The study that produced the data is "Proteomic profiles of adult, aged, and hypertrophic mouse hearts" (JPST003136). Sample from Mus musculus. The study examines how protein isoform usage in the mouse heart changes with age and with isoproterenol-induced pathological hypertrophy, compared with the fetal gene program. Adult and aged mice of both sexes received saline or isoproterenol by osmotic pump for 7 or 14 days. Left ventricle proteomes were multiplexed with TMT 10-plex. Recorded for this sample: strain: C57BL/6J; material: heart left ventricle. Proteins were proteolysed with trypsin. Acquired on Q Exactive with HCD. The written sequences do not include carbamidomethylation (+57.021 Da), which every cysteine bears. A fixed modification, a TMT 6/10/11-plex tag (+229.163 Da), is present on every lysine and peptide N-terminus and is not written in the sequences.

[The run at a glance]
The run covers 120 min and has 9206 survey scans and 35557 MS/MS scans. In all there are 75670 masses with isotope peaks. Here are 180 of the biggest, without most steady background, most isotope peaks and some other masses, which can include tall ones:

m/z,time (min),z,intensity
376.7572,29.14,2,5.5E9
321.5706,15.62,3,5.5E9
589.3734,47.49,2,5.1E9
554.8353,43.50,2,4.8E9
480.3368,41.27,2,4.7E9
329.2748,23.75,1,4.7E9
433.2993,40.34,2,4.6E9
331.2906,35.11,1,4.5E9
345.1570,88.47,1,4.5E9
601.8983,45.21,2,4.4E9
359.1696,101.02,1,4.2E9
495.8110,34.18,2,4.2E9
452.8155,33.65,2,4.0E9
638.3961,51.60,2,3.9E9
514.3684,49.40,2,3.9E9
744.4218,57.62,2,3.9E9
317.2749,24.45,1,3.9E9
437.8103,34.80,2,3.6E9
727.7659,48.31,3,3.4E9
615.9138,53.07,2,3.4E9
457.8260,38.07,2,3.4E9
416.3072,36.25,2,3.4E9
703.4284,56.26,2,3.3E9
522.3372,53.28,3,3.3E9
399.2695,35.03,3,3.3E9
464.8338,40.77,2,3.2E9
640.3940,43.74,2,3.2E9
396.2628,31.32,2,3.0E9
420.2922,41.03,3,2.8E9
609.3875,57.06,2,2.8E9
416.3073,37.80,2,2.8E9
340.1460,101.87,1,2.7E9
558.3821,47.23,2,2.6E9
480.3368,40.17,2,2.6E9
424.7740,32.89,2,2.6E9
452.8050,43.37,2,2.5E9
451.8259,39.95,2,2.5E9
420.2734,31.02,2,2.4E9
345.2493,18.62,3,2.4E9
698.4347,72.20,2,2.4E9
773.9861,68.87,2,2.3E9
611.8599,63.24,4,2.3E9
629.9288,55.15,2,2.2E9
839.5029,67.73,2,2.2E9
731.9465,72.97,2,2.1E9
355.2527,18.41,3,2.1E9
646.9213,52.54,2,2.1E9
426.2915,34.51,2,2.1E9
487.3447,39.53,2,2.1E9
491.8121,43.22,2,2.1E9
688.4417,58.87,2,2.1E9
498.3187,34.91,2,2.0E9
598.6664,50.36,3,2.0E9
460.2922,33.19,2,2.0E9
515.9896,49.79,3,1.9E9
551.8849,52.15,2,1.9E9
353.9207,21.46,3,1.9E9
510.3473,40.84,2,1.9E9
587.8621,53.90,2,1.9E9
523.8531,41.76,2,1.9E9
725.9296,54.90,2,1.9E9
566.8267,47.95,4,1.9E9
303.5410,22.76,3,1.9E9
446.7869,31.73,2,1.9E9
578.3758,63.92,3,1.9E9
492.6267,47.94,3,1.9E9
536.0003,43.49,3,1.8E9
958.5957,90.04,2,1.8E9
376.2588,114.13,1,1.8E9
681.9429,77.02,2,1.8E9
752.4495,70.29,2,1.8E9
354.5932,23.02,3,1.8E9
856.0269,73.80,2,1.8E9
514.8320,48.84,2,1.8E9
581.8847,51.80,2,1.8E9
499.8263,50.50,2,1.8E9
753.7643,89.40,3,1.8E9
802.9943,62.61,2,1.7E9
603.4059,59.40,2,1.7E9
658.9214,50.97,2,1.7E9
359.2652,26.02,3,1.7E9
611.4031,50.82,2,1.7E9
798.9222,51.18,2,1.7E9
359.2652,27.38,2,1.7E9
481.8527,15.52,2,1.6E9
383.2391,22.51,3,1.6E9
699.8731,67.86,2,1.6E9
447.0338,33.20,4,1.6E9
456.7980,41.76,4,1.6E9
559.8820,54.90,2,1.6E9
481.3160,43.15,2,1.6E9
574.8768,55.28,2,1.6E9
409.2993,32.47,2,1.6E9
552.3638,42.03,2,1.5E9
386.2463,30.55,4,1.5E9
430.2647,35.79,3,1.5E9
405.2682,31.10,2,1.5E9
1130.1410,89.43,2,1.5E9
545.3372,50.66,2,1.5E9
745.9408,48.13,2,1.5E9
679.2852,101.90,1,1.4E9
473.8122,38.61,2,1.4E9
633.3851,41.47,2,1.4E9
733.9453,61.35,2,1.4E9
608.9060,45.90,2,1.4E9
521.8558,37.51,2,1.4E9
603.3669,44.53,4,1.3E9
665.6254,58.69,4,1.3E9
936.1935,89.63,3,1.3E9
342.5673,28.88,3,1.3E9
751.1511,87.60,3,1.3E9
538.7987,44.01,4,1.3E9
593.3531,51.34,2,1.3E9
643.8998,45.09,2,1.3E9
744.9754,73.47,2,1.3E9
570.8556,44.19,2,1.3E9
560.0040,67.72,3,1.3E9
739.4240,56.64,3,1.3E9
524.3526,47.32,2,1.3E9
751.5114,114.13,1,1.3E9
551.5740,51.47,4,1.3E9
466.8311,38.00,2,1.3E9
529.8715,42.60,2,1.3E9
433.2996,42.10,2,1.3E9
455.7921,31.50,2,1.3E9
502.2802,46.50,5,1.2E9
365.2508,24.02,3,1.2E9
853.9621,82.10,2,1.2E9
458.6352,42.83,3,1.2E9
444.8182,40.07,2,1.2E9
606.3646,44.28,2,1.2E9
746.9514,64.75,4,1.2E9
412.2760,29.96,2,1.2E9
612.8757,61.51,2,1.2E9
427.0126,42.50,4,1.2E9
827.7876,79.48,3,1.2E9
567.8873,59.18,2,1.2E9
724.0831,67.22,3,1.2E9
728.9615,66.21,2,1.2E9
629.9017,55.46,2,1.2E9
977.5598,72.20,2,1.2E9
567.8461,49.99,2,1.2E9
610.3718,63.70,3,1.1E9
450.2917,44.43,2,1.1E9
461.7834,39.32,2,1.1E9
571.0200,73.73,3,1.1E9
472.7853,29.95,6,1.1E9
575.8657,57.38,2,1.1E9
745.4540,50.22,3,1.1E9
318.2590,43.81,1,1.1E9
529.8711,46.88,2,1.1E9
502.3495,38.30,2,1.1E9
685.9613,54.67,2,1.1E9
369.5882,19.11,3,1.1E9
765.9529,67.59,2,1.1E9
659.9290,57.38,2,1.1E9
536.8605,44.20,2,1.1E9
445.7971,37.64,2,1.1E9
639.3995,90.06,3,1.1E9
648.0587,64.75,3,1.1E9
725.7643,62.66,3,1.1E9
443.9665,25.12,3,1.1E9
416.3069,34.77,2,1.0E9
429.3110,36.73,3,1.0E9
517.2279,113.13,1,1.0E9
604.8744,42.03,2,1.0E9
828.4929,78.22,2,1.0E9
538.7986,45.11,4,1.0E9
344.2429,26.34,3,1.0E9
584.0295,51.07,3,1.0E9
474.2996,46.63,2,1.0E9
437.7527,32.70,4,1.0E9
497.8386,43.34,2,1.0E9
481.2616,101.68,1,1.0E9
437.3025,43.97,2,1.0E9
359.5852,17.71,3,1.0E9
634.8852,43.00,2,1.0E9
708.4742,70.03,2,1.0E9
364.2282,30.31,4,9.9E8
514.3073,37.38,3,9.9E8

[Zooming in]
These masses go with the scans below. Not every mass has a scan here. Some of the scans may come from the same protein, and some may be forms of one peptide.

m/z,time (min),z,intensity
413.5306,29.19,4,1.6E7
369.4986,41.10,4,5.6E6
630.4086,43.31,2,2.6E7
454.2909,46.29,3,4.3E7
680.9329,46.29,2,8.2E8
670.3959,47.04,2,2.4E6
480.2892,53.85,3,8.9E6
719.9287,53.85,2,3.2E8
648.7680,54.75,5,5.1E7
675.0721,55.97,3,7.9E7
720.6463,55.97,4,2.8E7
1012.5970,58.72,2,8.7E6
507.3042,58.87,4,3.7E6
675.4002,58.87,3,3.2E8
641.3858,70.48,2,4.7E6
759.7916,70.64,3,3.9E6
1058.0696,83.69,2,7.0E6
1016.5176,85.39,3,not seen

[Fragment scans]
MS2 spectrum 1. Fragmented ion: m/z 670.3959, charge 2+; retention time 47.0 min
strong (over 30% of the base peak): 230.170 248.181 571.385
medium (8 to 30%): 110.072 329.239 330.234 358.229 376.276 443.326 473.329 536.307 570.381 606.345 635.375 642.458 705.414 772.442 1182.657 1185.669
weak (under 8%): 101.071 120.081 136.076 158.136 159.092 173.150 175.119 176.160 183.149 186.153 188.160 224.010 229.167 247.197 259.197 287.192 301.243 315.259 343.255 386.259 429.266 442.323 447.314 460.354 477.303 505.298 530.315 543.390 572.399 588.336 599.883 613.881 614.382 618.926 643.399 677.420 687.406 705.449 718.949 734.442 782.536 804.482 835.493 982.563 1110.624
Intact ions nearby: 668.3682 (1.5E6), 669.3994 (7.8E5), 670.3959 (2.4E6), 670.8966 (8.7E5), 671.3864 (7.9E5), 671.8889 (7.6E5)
Likeliest peptide: GAFTVVCK (0.99)
Peak labels: whole tag 230.170, y(1) 376.276, b(2) 358.229, b(5) 705.414, y(2) 536.307, b(4) 606.345, y(3) 635.375, a(2) 330.234, b(6) 804.482, b(3) 505.298, y(4) 734.442, b(1) 287.192, a(5) 677.420, imm(F) 120.081, b(5)-H2O 687.406, a(3) 477.303, b(4)-H2O 588.336, y(6) 982.563, a(1) 259.197, y(5) 835.493

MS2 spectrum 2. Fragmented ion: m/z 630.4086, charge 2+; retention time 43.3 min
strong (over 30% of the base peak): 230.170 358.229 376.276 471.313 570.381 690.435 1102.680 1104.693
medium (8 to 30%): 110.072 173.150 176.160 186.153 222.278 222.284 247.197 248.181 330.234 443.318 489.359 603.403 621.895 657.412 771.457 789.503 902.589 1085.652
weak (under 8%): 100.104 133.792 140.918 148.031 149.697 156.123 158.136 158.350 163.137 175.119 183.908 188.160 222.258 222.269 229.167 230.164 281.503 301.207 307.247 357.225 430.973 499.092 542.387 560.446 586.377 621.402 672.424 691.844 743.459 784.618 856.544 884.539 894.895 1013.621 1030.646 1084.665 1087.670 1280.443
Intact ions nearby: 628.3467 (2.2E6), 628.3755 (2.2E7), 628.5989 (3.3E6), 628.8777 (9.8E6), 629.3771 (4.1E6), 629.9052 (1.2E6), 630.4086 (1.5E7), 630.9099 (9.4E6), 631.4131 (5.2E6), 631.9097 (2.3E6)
Likeliest peptide: QLVSNLK (0.99)
Peak labels: whole tag 230.170, b(1) 358.229, y(4) 690.435, y(1) 376.276, b(2) 471.313, b(3) 570.381, y(5) 789.503, y(6) 902.589, a(1) 330.234, b(5) 771.457, y(2) 489.359, b(4) 657.412, a(2) 443.318, y(3) 603.403, prec-NH3²⁺ 621.895, b(6) 884.539, a(6) 856.544, prec-H2O²⁺ 621.402, a(3) 542.387, y(3)-NH3 586.377, y(4)-H2O 672.424, a(5) 743.459

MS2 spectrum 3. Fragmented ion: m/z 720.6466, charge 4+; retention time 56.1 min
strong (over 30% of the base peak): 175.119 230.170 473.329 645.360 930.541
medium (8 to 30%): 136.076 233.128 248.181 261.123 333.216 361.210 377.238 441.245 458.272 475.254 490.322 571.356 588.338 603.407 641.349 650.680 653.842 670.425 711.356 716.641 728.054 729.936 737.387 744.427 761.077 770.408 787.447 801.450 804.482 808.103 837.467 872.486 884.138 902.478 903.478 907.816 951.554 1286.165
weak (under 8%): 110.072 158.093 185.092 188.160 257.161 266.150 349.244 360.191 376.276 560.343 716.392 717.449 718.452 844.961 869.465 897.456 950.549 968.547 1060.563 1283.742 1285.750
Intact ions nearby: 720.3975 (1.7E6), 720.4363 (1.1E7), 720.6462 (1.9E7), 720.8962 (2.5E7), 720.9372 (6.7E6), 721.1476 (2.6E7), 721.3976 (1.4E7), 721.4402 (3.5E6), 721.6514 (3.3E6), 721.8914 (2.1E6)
Likeliest peptide: MNLGVGAYRDDNGKPYVLPSVR (0.99)
Peak labels: whole tag 230.170, y(1) 175.119, y(8) 930.541, b(4) 645.360, b(11)²⁺ 711.356, y(4) 458.272, imm(Y) 136.076, b(2) 475.254, b(17)³⁺ 770.408, y(11)²⁺ 729.936, b(16)³⁺ 737.387, b(14)³⁺ 650.680, b(6) 801.450, y(4)-NH3 441.245, b(18)³⁺ 808.103, b(7) 872.486, PY internal 261.123, b(5) 744.427, prec-NH3⁴⁺+i 716.641, b(1) 361.210, y(5) 571.356, b(10)²⁺ 653.842, y(12)²⁺ 787.447, PY-CO internal 233.128, a(1) 333.216, b(3) 588.338, y(6) 670.425, prec-NH3⁴⁺ 716.392, PYV internal 360.191, PS internal 185.092, y(13)²⁺ 844.961, y(2)-NH3 257.161, y(1)-NH3 158.093, b(20)³⁺ 869.465, KPYV internal 717.449, a(3) 560.343

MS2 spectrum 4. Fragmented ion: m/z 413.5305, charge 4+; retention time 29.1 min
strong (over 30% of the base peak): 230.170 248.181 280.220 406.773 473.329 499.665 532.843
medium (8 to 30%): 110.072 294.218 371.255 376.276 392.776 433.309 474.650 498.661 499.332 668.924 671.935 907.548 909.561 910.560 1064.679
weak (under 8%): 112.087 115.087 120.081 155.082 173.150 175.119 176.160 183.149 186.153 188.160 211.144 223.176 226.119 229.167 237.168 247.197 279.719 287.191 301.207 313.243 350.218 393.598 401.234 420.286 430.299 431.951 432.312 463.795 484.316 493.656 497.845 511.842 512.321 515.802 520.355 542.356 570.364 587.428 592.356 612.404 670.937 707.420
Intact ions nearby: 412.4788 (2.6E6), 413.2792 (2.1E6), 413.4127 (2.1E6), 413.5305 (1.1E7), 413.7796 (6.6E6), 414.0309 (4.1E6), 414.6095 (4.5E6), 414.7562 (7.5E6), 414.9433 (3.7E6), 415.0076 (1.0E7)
Likeliest peptide: KPGAPLRPK (0.99)
Peak labels: whole tag 230.170, y(2) 473.329, y(8)²⁺ 532.843, b(4)²⁺ 406.773, y(1) 376.276, b(1)²⁺ 294.218, y(8) 1064.679, b(3)²⁺ 371.255, imm(R-NH3) 112.087, y(3)-NH3 612.404, b(6)²⁺ 511.842, y(2)²⁺ 237.168, b(7)³⁺ 393.598, y(5)²⁺ 420.286, b(1) 587.428, PGA internal 226.119, y(7)²⁺ 484.316, PGAPLR internal 592.356

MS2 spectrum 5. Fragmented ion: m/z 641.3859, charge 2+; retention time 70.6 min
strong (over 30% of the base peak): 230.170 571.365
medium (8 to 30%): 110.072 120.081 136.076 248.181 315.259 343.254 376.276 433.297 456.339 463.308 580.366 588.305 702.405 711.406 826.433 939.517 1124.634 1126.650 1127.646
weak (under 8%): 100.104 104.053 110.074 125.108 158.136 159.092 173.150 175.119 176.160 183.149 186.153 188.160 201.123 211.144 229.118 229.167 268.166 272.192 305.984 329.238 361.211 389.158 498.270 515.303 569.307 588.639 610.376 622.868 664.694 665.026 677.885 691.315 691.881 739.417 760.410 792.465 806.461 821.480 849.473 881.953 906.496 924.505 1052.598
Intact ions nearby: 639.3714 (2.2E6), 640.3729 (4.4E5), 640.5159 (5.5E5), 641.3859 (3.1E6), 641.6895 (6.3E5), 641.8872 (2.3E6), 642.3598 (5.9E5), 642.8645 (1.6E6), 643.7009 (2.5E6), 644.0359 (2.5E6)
Likeliest peptide: ILDMFGK (0.90); alternatively LLDMFGK (0.10)
The I/L forms fit the peaks equally well.
Peak labels (top candidate): whole tag 230.170, b(3) 571.365, b(1) 343.254, y(1) 376.276, y(4) 711.406, a(1) 315.259, imm(F) 120.081, y(3) 580.366, y(2) 433.297, y(6) 939.517, y(5) 826.433, b(2) 456.339, b(4) 702.405, b(5) 849.473, imm(M) 104.053, a(5) 821.480, b(6) 906.496

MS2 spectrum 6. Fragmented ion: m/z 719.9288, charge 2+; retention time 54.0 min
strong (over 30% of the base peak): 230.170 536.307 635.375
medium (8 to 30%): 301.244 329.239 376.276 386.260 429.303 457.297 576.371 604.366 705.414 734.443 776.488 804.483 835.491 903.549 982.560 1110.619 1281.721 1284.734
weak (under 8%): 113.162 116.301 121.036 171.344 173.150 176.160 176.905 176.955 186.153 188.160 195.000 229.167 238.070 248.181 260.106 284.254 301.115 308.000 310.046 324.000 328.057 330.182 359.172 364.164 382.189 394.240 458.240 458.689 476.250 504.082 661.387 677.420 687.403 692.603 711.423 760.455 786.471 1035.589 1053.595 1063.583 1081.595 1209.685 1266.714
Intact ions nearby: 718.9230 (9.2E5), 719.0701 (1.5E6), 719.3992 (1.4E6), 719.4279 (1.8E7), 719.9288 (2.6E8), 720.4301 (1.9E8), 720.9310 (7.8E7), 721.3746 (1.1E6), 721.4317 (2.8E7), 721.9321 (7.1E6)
Compared with scan 1, this peptide measures about 99.07 Da heavier. The peaks in common include scan 1's y(1), y(2), y(3), y(4), y(5) and y(6). Moved by the same mass: scan 1's b(1) to 386.260 (b(2) here), b(2) to 457.297 (b(3) here), b(3) to 604.366 (b(4) here), b(4) to 705.414 (b(5) here), b(5) to 804.483 (b(6) here).
Likeliest peptide: VGAFTVVCK (0.99)
Peak labels: whole tag 230.170, y(2) 536.307, y(3) 635.375, a(1) 301.244, b(5) 705.414, b(6) 804.483, b(1) 329.239, b(4) 604.366, b(3) 457.297, b(2) 386.260, y(8) 1110.619, y(1) 376.276, b(7) 903.549, y(5) 835.491, y(4) 734.443, y(6) 982.560, a(3) 429.303, a(6) 776.488, a(4) 576.371, b(6)-H2O 786.471, b(5)-H2O 687.403, a(5) 677.420, y(7) 1053.595, b(8) 1063.583, y(7)-H2O 1035.589, VC internal 260.106

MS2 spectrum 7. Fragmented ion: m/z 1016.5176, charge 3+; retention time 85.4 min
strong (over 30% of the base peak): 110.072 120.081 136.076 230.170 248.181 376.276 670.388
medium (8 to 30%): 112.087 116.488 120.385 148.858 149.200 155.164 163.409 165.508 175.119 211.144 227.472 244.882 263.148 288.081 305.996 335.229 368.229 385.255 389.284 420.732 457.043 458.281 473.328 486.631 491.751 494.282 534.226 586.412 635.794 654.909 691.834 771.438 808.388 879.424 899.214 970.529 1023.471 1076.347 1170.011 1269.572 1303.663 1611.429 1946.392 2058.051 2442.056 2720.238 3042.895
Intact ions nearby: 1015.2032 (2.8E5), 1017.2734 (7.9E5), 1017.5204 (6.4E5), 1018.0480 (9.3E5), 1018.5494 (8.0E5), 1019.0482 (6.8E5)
Likeliest peptide: YTPCGAGSYTIMVLFADQATPTSPIR with an M+1 precursor (0.90)
Peak labels: whole tag 230.170, y(6) 670.388, imm(F) 120.081, imm(Y) 136.076, b(2) 494.282, y(9) 970.529, b(5) 808.388, b(10)-H2O 1269.572, y(1) 175.119, b(6) 879.424, y(3) 385.255, b(8) 1023.471, imm(R-NH3) 112.087, y(7) 771.438, y(12) 1303.663, y(3)-NH3 368.229

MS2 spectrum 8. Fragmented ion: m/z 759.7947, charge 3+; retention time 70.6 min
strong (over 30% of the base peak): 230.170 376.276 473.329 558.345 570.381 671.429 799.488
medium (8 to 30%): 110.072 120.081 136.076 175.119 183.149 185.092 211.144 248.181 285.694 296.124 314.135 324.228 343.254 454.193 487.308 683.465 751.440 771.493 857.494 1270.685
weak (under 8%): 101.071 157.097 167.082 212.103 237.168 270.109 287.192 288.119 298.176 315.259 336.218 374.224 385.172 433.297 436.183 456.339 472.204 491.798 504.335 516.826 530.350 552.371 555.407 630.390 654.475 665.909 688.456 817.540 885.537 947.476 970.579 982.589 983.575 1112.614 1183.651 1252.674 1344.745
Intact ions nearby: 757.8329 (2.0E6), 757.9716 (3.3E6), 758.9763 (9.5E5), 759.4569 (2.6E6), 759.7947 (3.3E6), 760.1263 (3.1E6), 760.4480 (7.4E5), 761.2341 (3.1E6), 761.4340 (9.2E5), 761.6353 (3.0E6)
Likeliest peptide: GSLALQPSEASPLLLPPK with an M+1 precursor (0.99)
Peak labels: b(6) 799.488, y(3) 570.381, y(1) 376.276, whole tag 230.170, b(4) 558.345, y(2) 473.329, b(5) 671.429, PL internal 211.144, PL-CO internal 183.149, y(3)²⁺ 285.694, y(4) 683.465, PLL internal 324.228, PSE-H2O internal 296.124, b(3) 487.308, a(6) 771.493, b(11) 1270.685, PSE internal 314.135, PS internal 185.092, PSEA internal 385.172, b(9) 1112.614, b(11)-H2O 1252.674, b(10) 1183.651, PS-H2O internal 167.082, imm(Q) 101.071, PSEAS internal 472.204, SPL internal 298.176, y(3)-H2O 552.371, PS-CO internal 157.097, SEA internal 288.119, b(2) 374.224, b(8) 983.575, a(4) 530.350, y(2)²⁺ 237.168, SEA-H2O internal 270.109, b(1) 287.192

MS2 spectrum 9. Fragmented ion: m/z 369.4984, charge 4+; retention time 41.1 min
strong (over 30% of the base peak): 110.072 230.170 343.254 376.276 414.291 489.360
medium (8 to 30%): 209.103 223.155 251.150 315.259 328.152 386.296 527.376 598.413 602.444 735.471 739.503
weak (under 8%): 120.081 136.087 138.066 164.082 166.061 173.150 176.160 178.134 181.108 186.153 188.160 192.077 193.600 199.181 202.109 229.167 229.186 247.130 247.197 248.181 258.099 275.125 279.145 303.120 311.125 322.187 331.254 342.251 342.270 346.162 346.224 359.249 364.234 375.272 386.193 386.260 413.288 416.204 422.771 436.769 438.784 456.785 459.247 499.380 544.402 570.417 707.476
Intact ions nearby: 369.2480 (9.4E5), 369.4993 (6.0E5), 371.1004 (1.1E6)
Likeliest peptide: LAIAHHLIK with an M+1 precursor (0.99)
Peak labels: imm(H) 110.072, b(2) 414.291, y(1) 376.276, b(1) 343.254, whole tag 230.170, y(2) 489.360, b(4) 598.413, y(3) 602.444, a(1) 315.259, b(5) 735.471, b(3) 527.376, AH internal 209.103, a(2) 386.296, HL-CO internal 223.155, HL internal 251.150, y(4) 739.503, AHH internal 346.162, a(5) 707.476, HH internal 275.125, AH-CO internal 181.108, a(3) 499.380, HH-CO internal 247.130, b(6)²⁺ 436.769, y(5)²⁺ 438.784, y(1)-NH3 359.249, IAH internal 322.187, IAHH internal 459.247, a(4) 570.417, HLI internal 364.234

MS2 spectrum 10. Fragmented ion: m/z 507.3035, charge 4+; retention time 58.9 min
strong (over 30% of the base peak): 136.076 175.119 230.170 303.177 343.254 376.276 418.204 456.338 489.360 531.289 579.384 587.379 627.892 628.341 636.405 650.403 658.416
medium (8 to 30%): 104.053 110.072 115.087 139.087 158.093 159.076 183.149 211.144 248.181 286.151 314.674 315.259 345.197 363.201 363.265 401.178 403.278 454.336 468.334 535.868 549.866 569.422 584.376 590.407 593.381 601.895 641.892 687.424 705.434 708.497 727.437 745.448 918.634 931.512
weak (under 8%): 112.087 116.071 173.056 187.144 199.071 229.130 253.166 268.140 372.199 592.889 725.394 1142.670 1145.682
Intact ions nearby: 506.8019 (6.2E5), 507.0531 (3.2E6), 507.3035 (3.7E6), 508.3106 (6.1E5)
Likeliest peptide: ILIRPLYSNPPLN(+0.98)GAR with an M+2 precursor (0.90)
Peak labels: y(3) 303.177, y(4) 418.204, b(9)²⁺ 650.403, b(2) 456.338, whole tag 230.170, y(6) 628.341, y(1) 175.119, y(5) 531.289, imm(Y) 136.076, b(1) 343.254, b(8)²⁺ 593.381, b(8)-H2O²⁺ 584.376, b(6)²⁺ 468.334, y(4)-NH3 401.178, b(4)-NH3 708.497, y(1)-NH3 158.093, PL-CO internal 183.149, a(1) 315.259, b(7)²⁺ 549.866, y(7)²⁺ 363.201, b(4)²⁺ 363.265, b(3) 569.422, y(3)-NH3 286.151, y(6)²⁺ 314.674, PL internal 211.144, b(5)-NH3²⁺ 403.278, b(9)-NH3²⁺ 641.892, b(6)-NH3 918.634, imm(R-NH3) 112.087, y(7) 725.394, N(+0.98)G internal 173.056, y(2)-NH3 229.130

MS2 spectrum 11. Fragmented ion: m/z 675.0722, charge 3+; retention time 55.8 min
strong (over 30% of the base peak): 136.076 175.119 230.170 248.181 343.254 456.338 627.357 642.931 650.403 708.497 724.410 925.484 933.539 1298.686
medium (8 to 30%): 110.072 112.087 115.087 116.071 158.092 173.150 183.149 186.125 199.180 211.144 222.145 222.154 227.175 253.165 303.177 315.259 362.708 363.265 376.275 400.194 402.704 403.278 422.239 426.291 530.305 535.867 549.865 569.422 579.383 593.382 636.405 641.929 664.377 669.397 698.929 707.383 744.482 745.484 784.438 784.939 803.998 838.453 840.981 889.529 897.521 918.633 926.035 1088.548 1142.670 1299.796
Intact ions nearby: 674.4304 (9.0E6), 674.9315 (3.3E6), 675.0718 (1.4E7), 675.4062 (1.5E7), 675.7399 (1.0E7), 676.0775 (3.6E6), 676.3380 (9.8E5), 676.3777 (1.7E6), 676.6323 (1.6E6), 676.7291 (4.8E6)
Likeliest peptide: ILIRPLYSNPPLNGAR (0.99)
Peak labels: whole tag 230.170, b(9)²⁺ 650.403, y(7) 724.410, y(1) 175.119, b(4)-NH3 708.497, b(2) 456.338, b(1) 343.254, imm(Y) 136.076, y(12) 1298.686, y(6) 627.357, y(9) 925.484, y(1)-NH3 158.092, a(1) 315.259, PL-CO internal 183.149, b(10)²⁺ 698.929, y(7)-NH3 707.383, y(7)²⁺ 362.708, b(3) 569.422, b(5)-NH3²⁺ 403.278, imm(R-NH3) 112.087, y(8) 838.453, b(6)-NH3 918.633, y(15)²⁺ 840.981, b(4)²⁺ 363.265, y(10) 1088.548, y(4)-NH3 400.194, b(9) 1299.796, PL internal 211.144, NPPL internal 422.239, b(7)²⁺ 549.865, LI internal 227.175, prec-NH3³⁺ 669.397, b(8)²⁺ 593.382, b(12)²⁺ 803.998, y(3) 303.177, y(14)²⁺+i 784.939, b(14)²⁺ 889.529, y(14)²⁺ 784.438, y(5) 530.305, LI-CO internal 199.180

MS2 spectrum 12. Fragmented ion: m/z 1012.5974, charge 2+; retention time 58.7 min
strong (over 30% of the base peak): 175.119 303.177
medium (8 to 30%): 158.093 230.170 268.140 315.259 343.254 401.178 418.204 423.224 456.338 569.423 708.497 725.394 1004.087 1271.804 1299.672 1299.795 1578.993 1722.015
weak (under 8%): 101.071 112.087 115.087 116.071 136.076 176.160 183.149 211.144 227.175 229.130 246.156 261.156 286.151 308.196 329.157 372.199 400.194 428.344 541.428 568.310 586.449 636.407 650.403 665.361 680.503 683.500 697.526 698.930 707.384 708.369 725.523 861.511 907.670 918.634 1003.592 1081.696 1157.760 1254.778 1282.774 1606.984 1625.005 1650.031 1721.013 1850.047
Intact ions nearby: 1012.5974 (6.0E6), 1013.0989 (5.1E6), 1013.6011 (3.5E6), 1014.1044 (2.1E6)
Compared with scan 11, this peptide measures about 0.99 Da heavier. The peaks in common include scan 11's b(1), b(2), b(3), b(9), b(9)²⁺, b(10)²⁺, y(1) and y(3). Moved by the same mass: scan 11's y(7) to 725.394, y(12) to 1299.672.
Likeliest peptide: ILIRPLYSNPPLN(+0.98)GAR (0.99)
Peak labels: y(3) 303.177, y(1) 175.119, whole tag 230.170, b(2) 456.338, b(1) 343.254, b(13) 1722.015, y(4) 418.204, b(4)-NH3 708.497, prec-NH3²⁺ 1004.087, y(1)-NH3 158.093, a(1) 315.259, b(3) 569.423, PPLN(+0.98) internal 423.224, b(9) 1299.795, y(12) 1299.672, y(4)-NH3 401.178, y(7) 725.394, a(9) 1271.804, a(12) 1578.993, b(4) 725.523, b(9)²⁺ 650.403, y(3)-NH3 286.151, imm(R-NH3) 112.087, b(10)²⁺ 698.930, b(6)-NH3 918.634, y(7)-NH3 708.369, prec-H2O²⁺ 1003.592, PL-CO internal 183.149, b(9)-NH3 1282.774, PPL internal 308.196, b(13)²⁺ 861.511, PL internal 211.144, a(2) 428.344, y(4)-H2O 400.194, y(2)-NH3 229.130, b(7)-NH3 1081.696, imm(Y) 136.076, y(2) 246.156, b(12) 1606.984, a(3) 541.428, a(4) 697.526, LI internal 227.175

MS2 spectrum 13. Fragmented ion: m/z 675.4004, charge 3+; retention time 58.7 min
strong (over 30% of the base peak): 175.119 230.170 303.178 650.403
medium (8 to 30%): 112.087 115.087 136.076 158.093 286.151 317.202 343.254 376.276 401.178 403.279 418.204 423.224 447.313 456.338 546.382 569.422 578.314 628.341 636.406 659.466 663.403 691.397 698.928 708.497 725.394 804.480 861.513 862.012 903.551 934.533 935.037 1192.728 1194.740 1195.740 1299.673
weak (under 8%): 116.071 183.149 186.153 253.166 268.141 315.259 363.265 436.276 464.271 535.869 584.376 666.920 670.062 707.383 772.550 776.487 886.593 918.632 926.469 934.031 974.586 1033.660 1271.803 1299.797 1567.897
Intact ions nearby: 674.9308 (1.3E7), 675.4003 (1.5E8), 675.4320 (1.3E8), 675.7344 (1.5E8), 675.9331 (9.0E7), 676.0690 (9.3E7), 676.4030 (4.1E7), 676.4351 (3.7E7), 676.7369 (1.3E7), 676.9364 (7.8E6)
The same neutral mass as scan 12, at another charge and at about the same time. Recurring here: scan 12's b(9)²⁺, b(10)²⁺, b(13)²⁺, y(1), y(3), y(4), y(7) and y(12).
Likeliest peptide: ILIRPLYSNPPLN(+0.98)GAR (0.99)
Peak labels: y(3) 303.178, whole tag 230.170, b(9)²⁺ 650.403, y(1) 175.119, y(4) 418.204, b(2) 456.338, b(4)-NH3 708.497, imm(Y) 136.076, PPLN(+0.98) internal 423.224, b(13)²⁺+i 862.012, b(1) 343.254, y(1)-NH3 158.093, y(7) 725.394, b(5)-NH3²⁺ 403.279, y(6) 628.341, b(13)²⁺ 861.513, b(10)²⁺ 698.928, imm(R-NH3) 112.087, y(4)-NH3 401.178, y(3)-NH3 286.151, y(12) 1299.673, b(3) 569.422, b(6)-NH3 918.632, b(9) 1299.797, y(9) 926.469, a(9) 1271.803, a(1) 315.259, b(4)²⁺ 363.265, b(8)-H2O²⁺ 584.376

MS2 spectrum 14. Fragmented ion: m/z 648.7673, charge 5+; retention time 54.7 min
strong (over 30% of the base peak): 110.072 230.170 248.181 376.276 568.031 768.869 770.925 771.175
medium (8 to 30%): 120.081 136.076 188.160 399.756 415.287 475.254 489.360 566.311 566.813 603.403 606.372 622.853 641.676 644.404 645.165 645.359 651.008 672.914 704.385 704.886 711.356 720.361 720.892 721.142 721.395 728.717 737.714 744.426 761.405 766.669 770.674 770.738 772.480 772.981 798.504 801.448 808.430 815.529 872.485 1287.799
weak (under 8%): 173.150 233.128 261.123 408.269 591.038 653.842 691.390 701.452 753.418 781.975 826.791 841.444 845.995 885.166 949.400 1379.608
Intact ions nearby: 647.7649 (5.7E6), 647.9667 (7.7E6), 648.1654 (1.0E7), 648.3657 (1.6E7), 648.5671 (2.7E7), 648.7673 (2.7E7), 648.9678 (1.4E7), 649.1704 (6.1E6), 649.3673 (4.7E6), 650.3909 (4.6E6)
Likeliest peptide: MNLGVGAYRDDN(+0.98)GKPYVLPSVRK with an M+2 precursor (0.90)
Peak labels: whole tag 230.170, y(11)³⁺ 568.031, b(12)²⁺ 768.869, y(1) 376.276, y(9)²⁺ 644.404, b(4) 645.359, imm(Y) 136.076, b(11)²⁺ 711.356, b(2) 475.254, y(12)³⁺ 606.372, y(5)-NH3 798.504, b(14)³⁺ 651.008, b(16)³⁺ 737.714, GK internal 415.287, y(5) 815.529, b(6) 801.448, y(5)-NH3²⁺ 399.756, b(18)³⁺ 808.430, y(9) 1287.799, b(17)³⁺ 770.738, b(7) 872.485, b(5) 744.426, PY-CO internal 233.128, b(10)²⁺ 653.842, PY internal 261.123, y(5)²⁺ 408.269, y(4)-NH3 701.452

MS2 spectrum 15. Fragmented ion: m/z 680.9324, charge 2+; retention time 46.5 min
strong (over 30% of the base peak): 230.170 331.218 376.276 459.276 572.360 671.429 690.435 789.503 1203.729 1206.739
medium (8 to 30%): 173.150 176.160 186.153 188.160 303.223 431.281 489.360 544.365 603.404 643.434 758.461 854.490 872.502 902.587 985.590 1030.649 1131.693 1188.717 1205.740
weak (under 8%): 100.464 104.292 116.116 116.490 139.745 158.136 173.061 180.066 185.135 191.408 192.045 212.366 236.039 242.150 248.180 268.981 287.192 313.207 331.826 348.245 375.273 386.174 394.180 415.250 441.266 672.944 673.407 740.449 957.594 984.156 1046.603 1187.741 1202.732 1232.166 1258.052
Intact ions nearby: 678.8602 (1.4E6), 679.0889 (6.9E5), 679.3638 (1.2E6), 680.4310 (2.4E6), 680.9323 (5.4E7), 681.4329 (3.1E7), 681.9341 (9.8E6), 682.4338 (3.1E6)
Compared with scan 2, this peptide measures about 101.05 Da heavier. Recurring here: that scan's y(1), y(2), y(3), y(4), y(5) and y(6). Moved by the same mass: that scan's b(1) to 459.276 (b(2) here), b(2) to 572.360 (b(3) here), b(3) to 671.429 (b(4) here), b(4) to 758.461 (b(5) here), b(5) to 872.502 (b(6) here).
Likeliest peptide: TQLVSNLK (0.99)
Peak labels: whole tag 230.170, b(3) 572.360, y(4) 690.435, b(2) 459.276, b(4) 671.429, y(1) 376.276, y(5) 789.503, b(1) 331.218, b(6) 872.502, a(1) 303.223, a(3) 544.365, y(2) 489.360, y(7) 1030.649, b(5) 758.461, y(3) 603.404, y(6) 902.587, a(4) 643.434, b(7) 985.590, a(2) 431.281, b(6)-H2O 854.490, b(2)-H2O 441.266, a(7) 957.594, b(5)-H2O 740.449, QL internal 242.150, y(4)-NH3 673.407

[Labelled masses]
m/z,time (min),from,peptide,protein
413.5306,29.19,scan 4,KPGAPLRPK,Flna
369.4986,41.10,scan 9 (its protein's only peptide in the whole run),LAIAHHLIK with an M+1 precursor,Nudt13 (rests on one peptide)
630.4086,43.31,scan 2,QLVSNLK,Got2 (or a close relative)
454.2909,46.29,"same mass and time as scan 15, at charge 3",TQLVSNLK,Got2
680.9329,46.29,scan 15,TQLVSNLK,Got2
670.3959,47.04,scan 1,GAFTVVCK,Got2
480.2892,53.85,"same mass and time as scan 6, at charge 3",VGAFTVVCK,Got2
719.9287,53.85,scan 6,VGAFTVVCK,Got2
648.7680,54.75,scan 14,MNLGVGAYRDDN(+0.98)GKPYVLPSVRK with an M+2 precursor,Got2
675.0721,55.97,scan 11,ILIRPLYSNPPLNGAR,Got2
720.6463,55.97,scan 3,MNLGVGAYRDDNGKPYVLPSVR,Got2
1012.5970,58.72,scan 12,ILIRPLYSNPPLN(+0.98)GAR,Got2
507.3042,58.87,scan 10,ILIRPLYSNPPLN(+0.98)GAR with an M+2 precursor,Got2
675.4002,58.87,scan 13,ILIRPLYSNPPLN(+0.98)GAR,Got2
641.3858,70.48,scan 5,ILDMFGK,Gimap4
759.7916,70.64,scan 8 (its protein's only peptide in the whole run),GSLALQPSEASPLLLPPK with an M+1 precursor,Nudt13 (rests on one peptide)
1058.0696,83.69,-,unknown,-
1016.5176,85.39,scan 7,YTPCGAGSYTIMVLFADQATPTSPIR with an M+1 precursor,Flna

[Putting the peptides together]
- Scans 1, 2, 3, 6, 10, 11, 12, 13, 14 and 15: 7 peptides of Aspartate aminotransferase, mitochondrial (Got2, P05202). These scans cover residues 60-82, 288-296, 310-325 and 356-363 of its 430 residues. 1 of the peptides could also come from a close relative.
- Scans 4 and 7: 2 peptides of Filamin-A (Flna, Q8BTM8). These scans cover residues 270-278 and 838-863 of its 2647 residues.
- Scans 8 and 9: 2 peptides of NAD(P)H pyrophosphatase NUDT13, mitochondrial (Nudt13, Q8JZU0). These scans cover residues 313-339 of its 352 residues.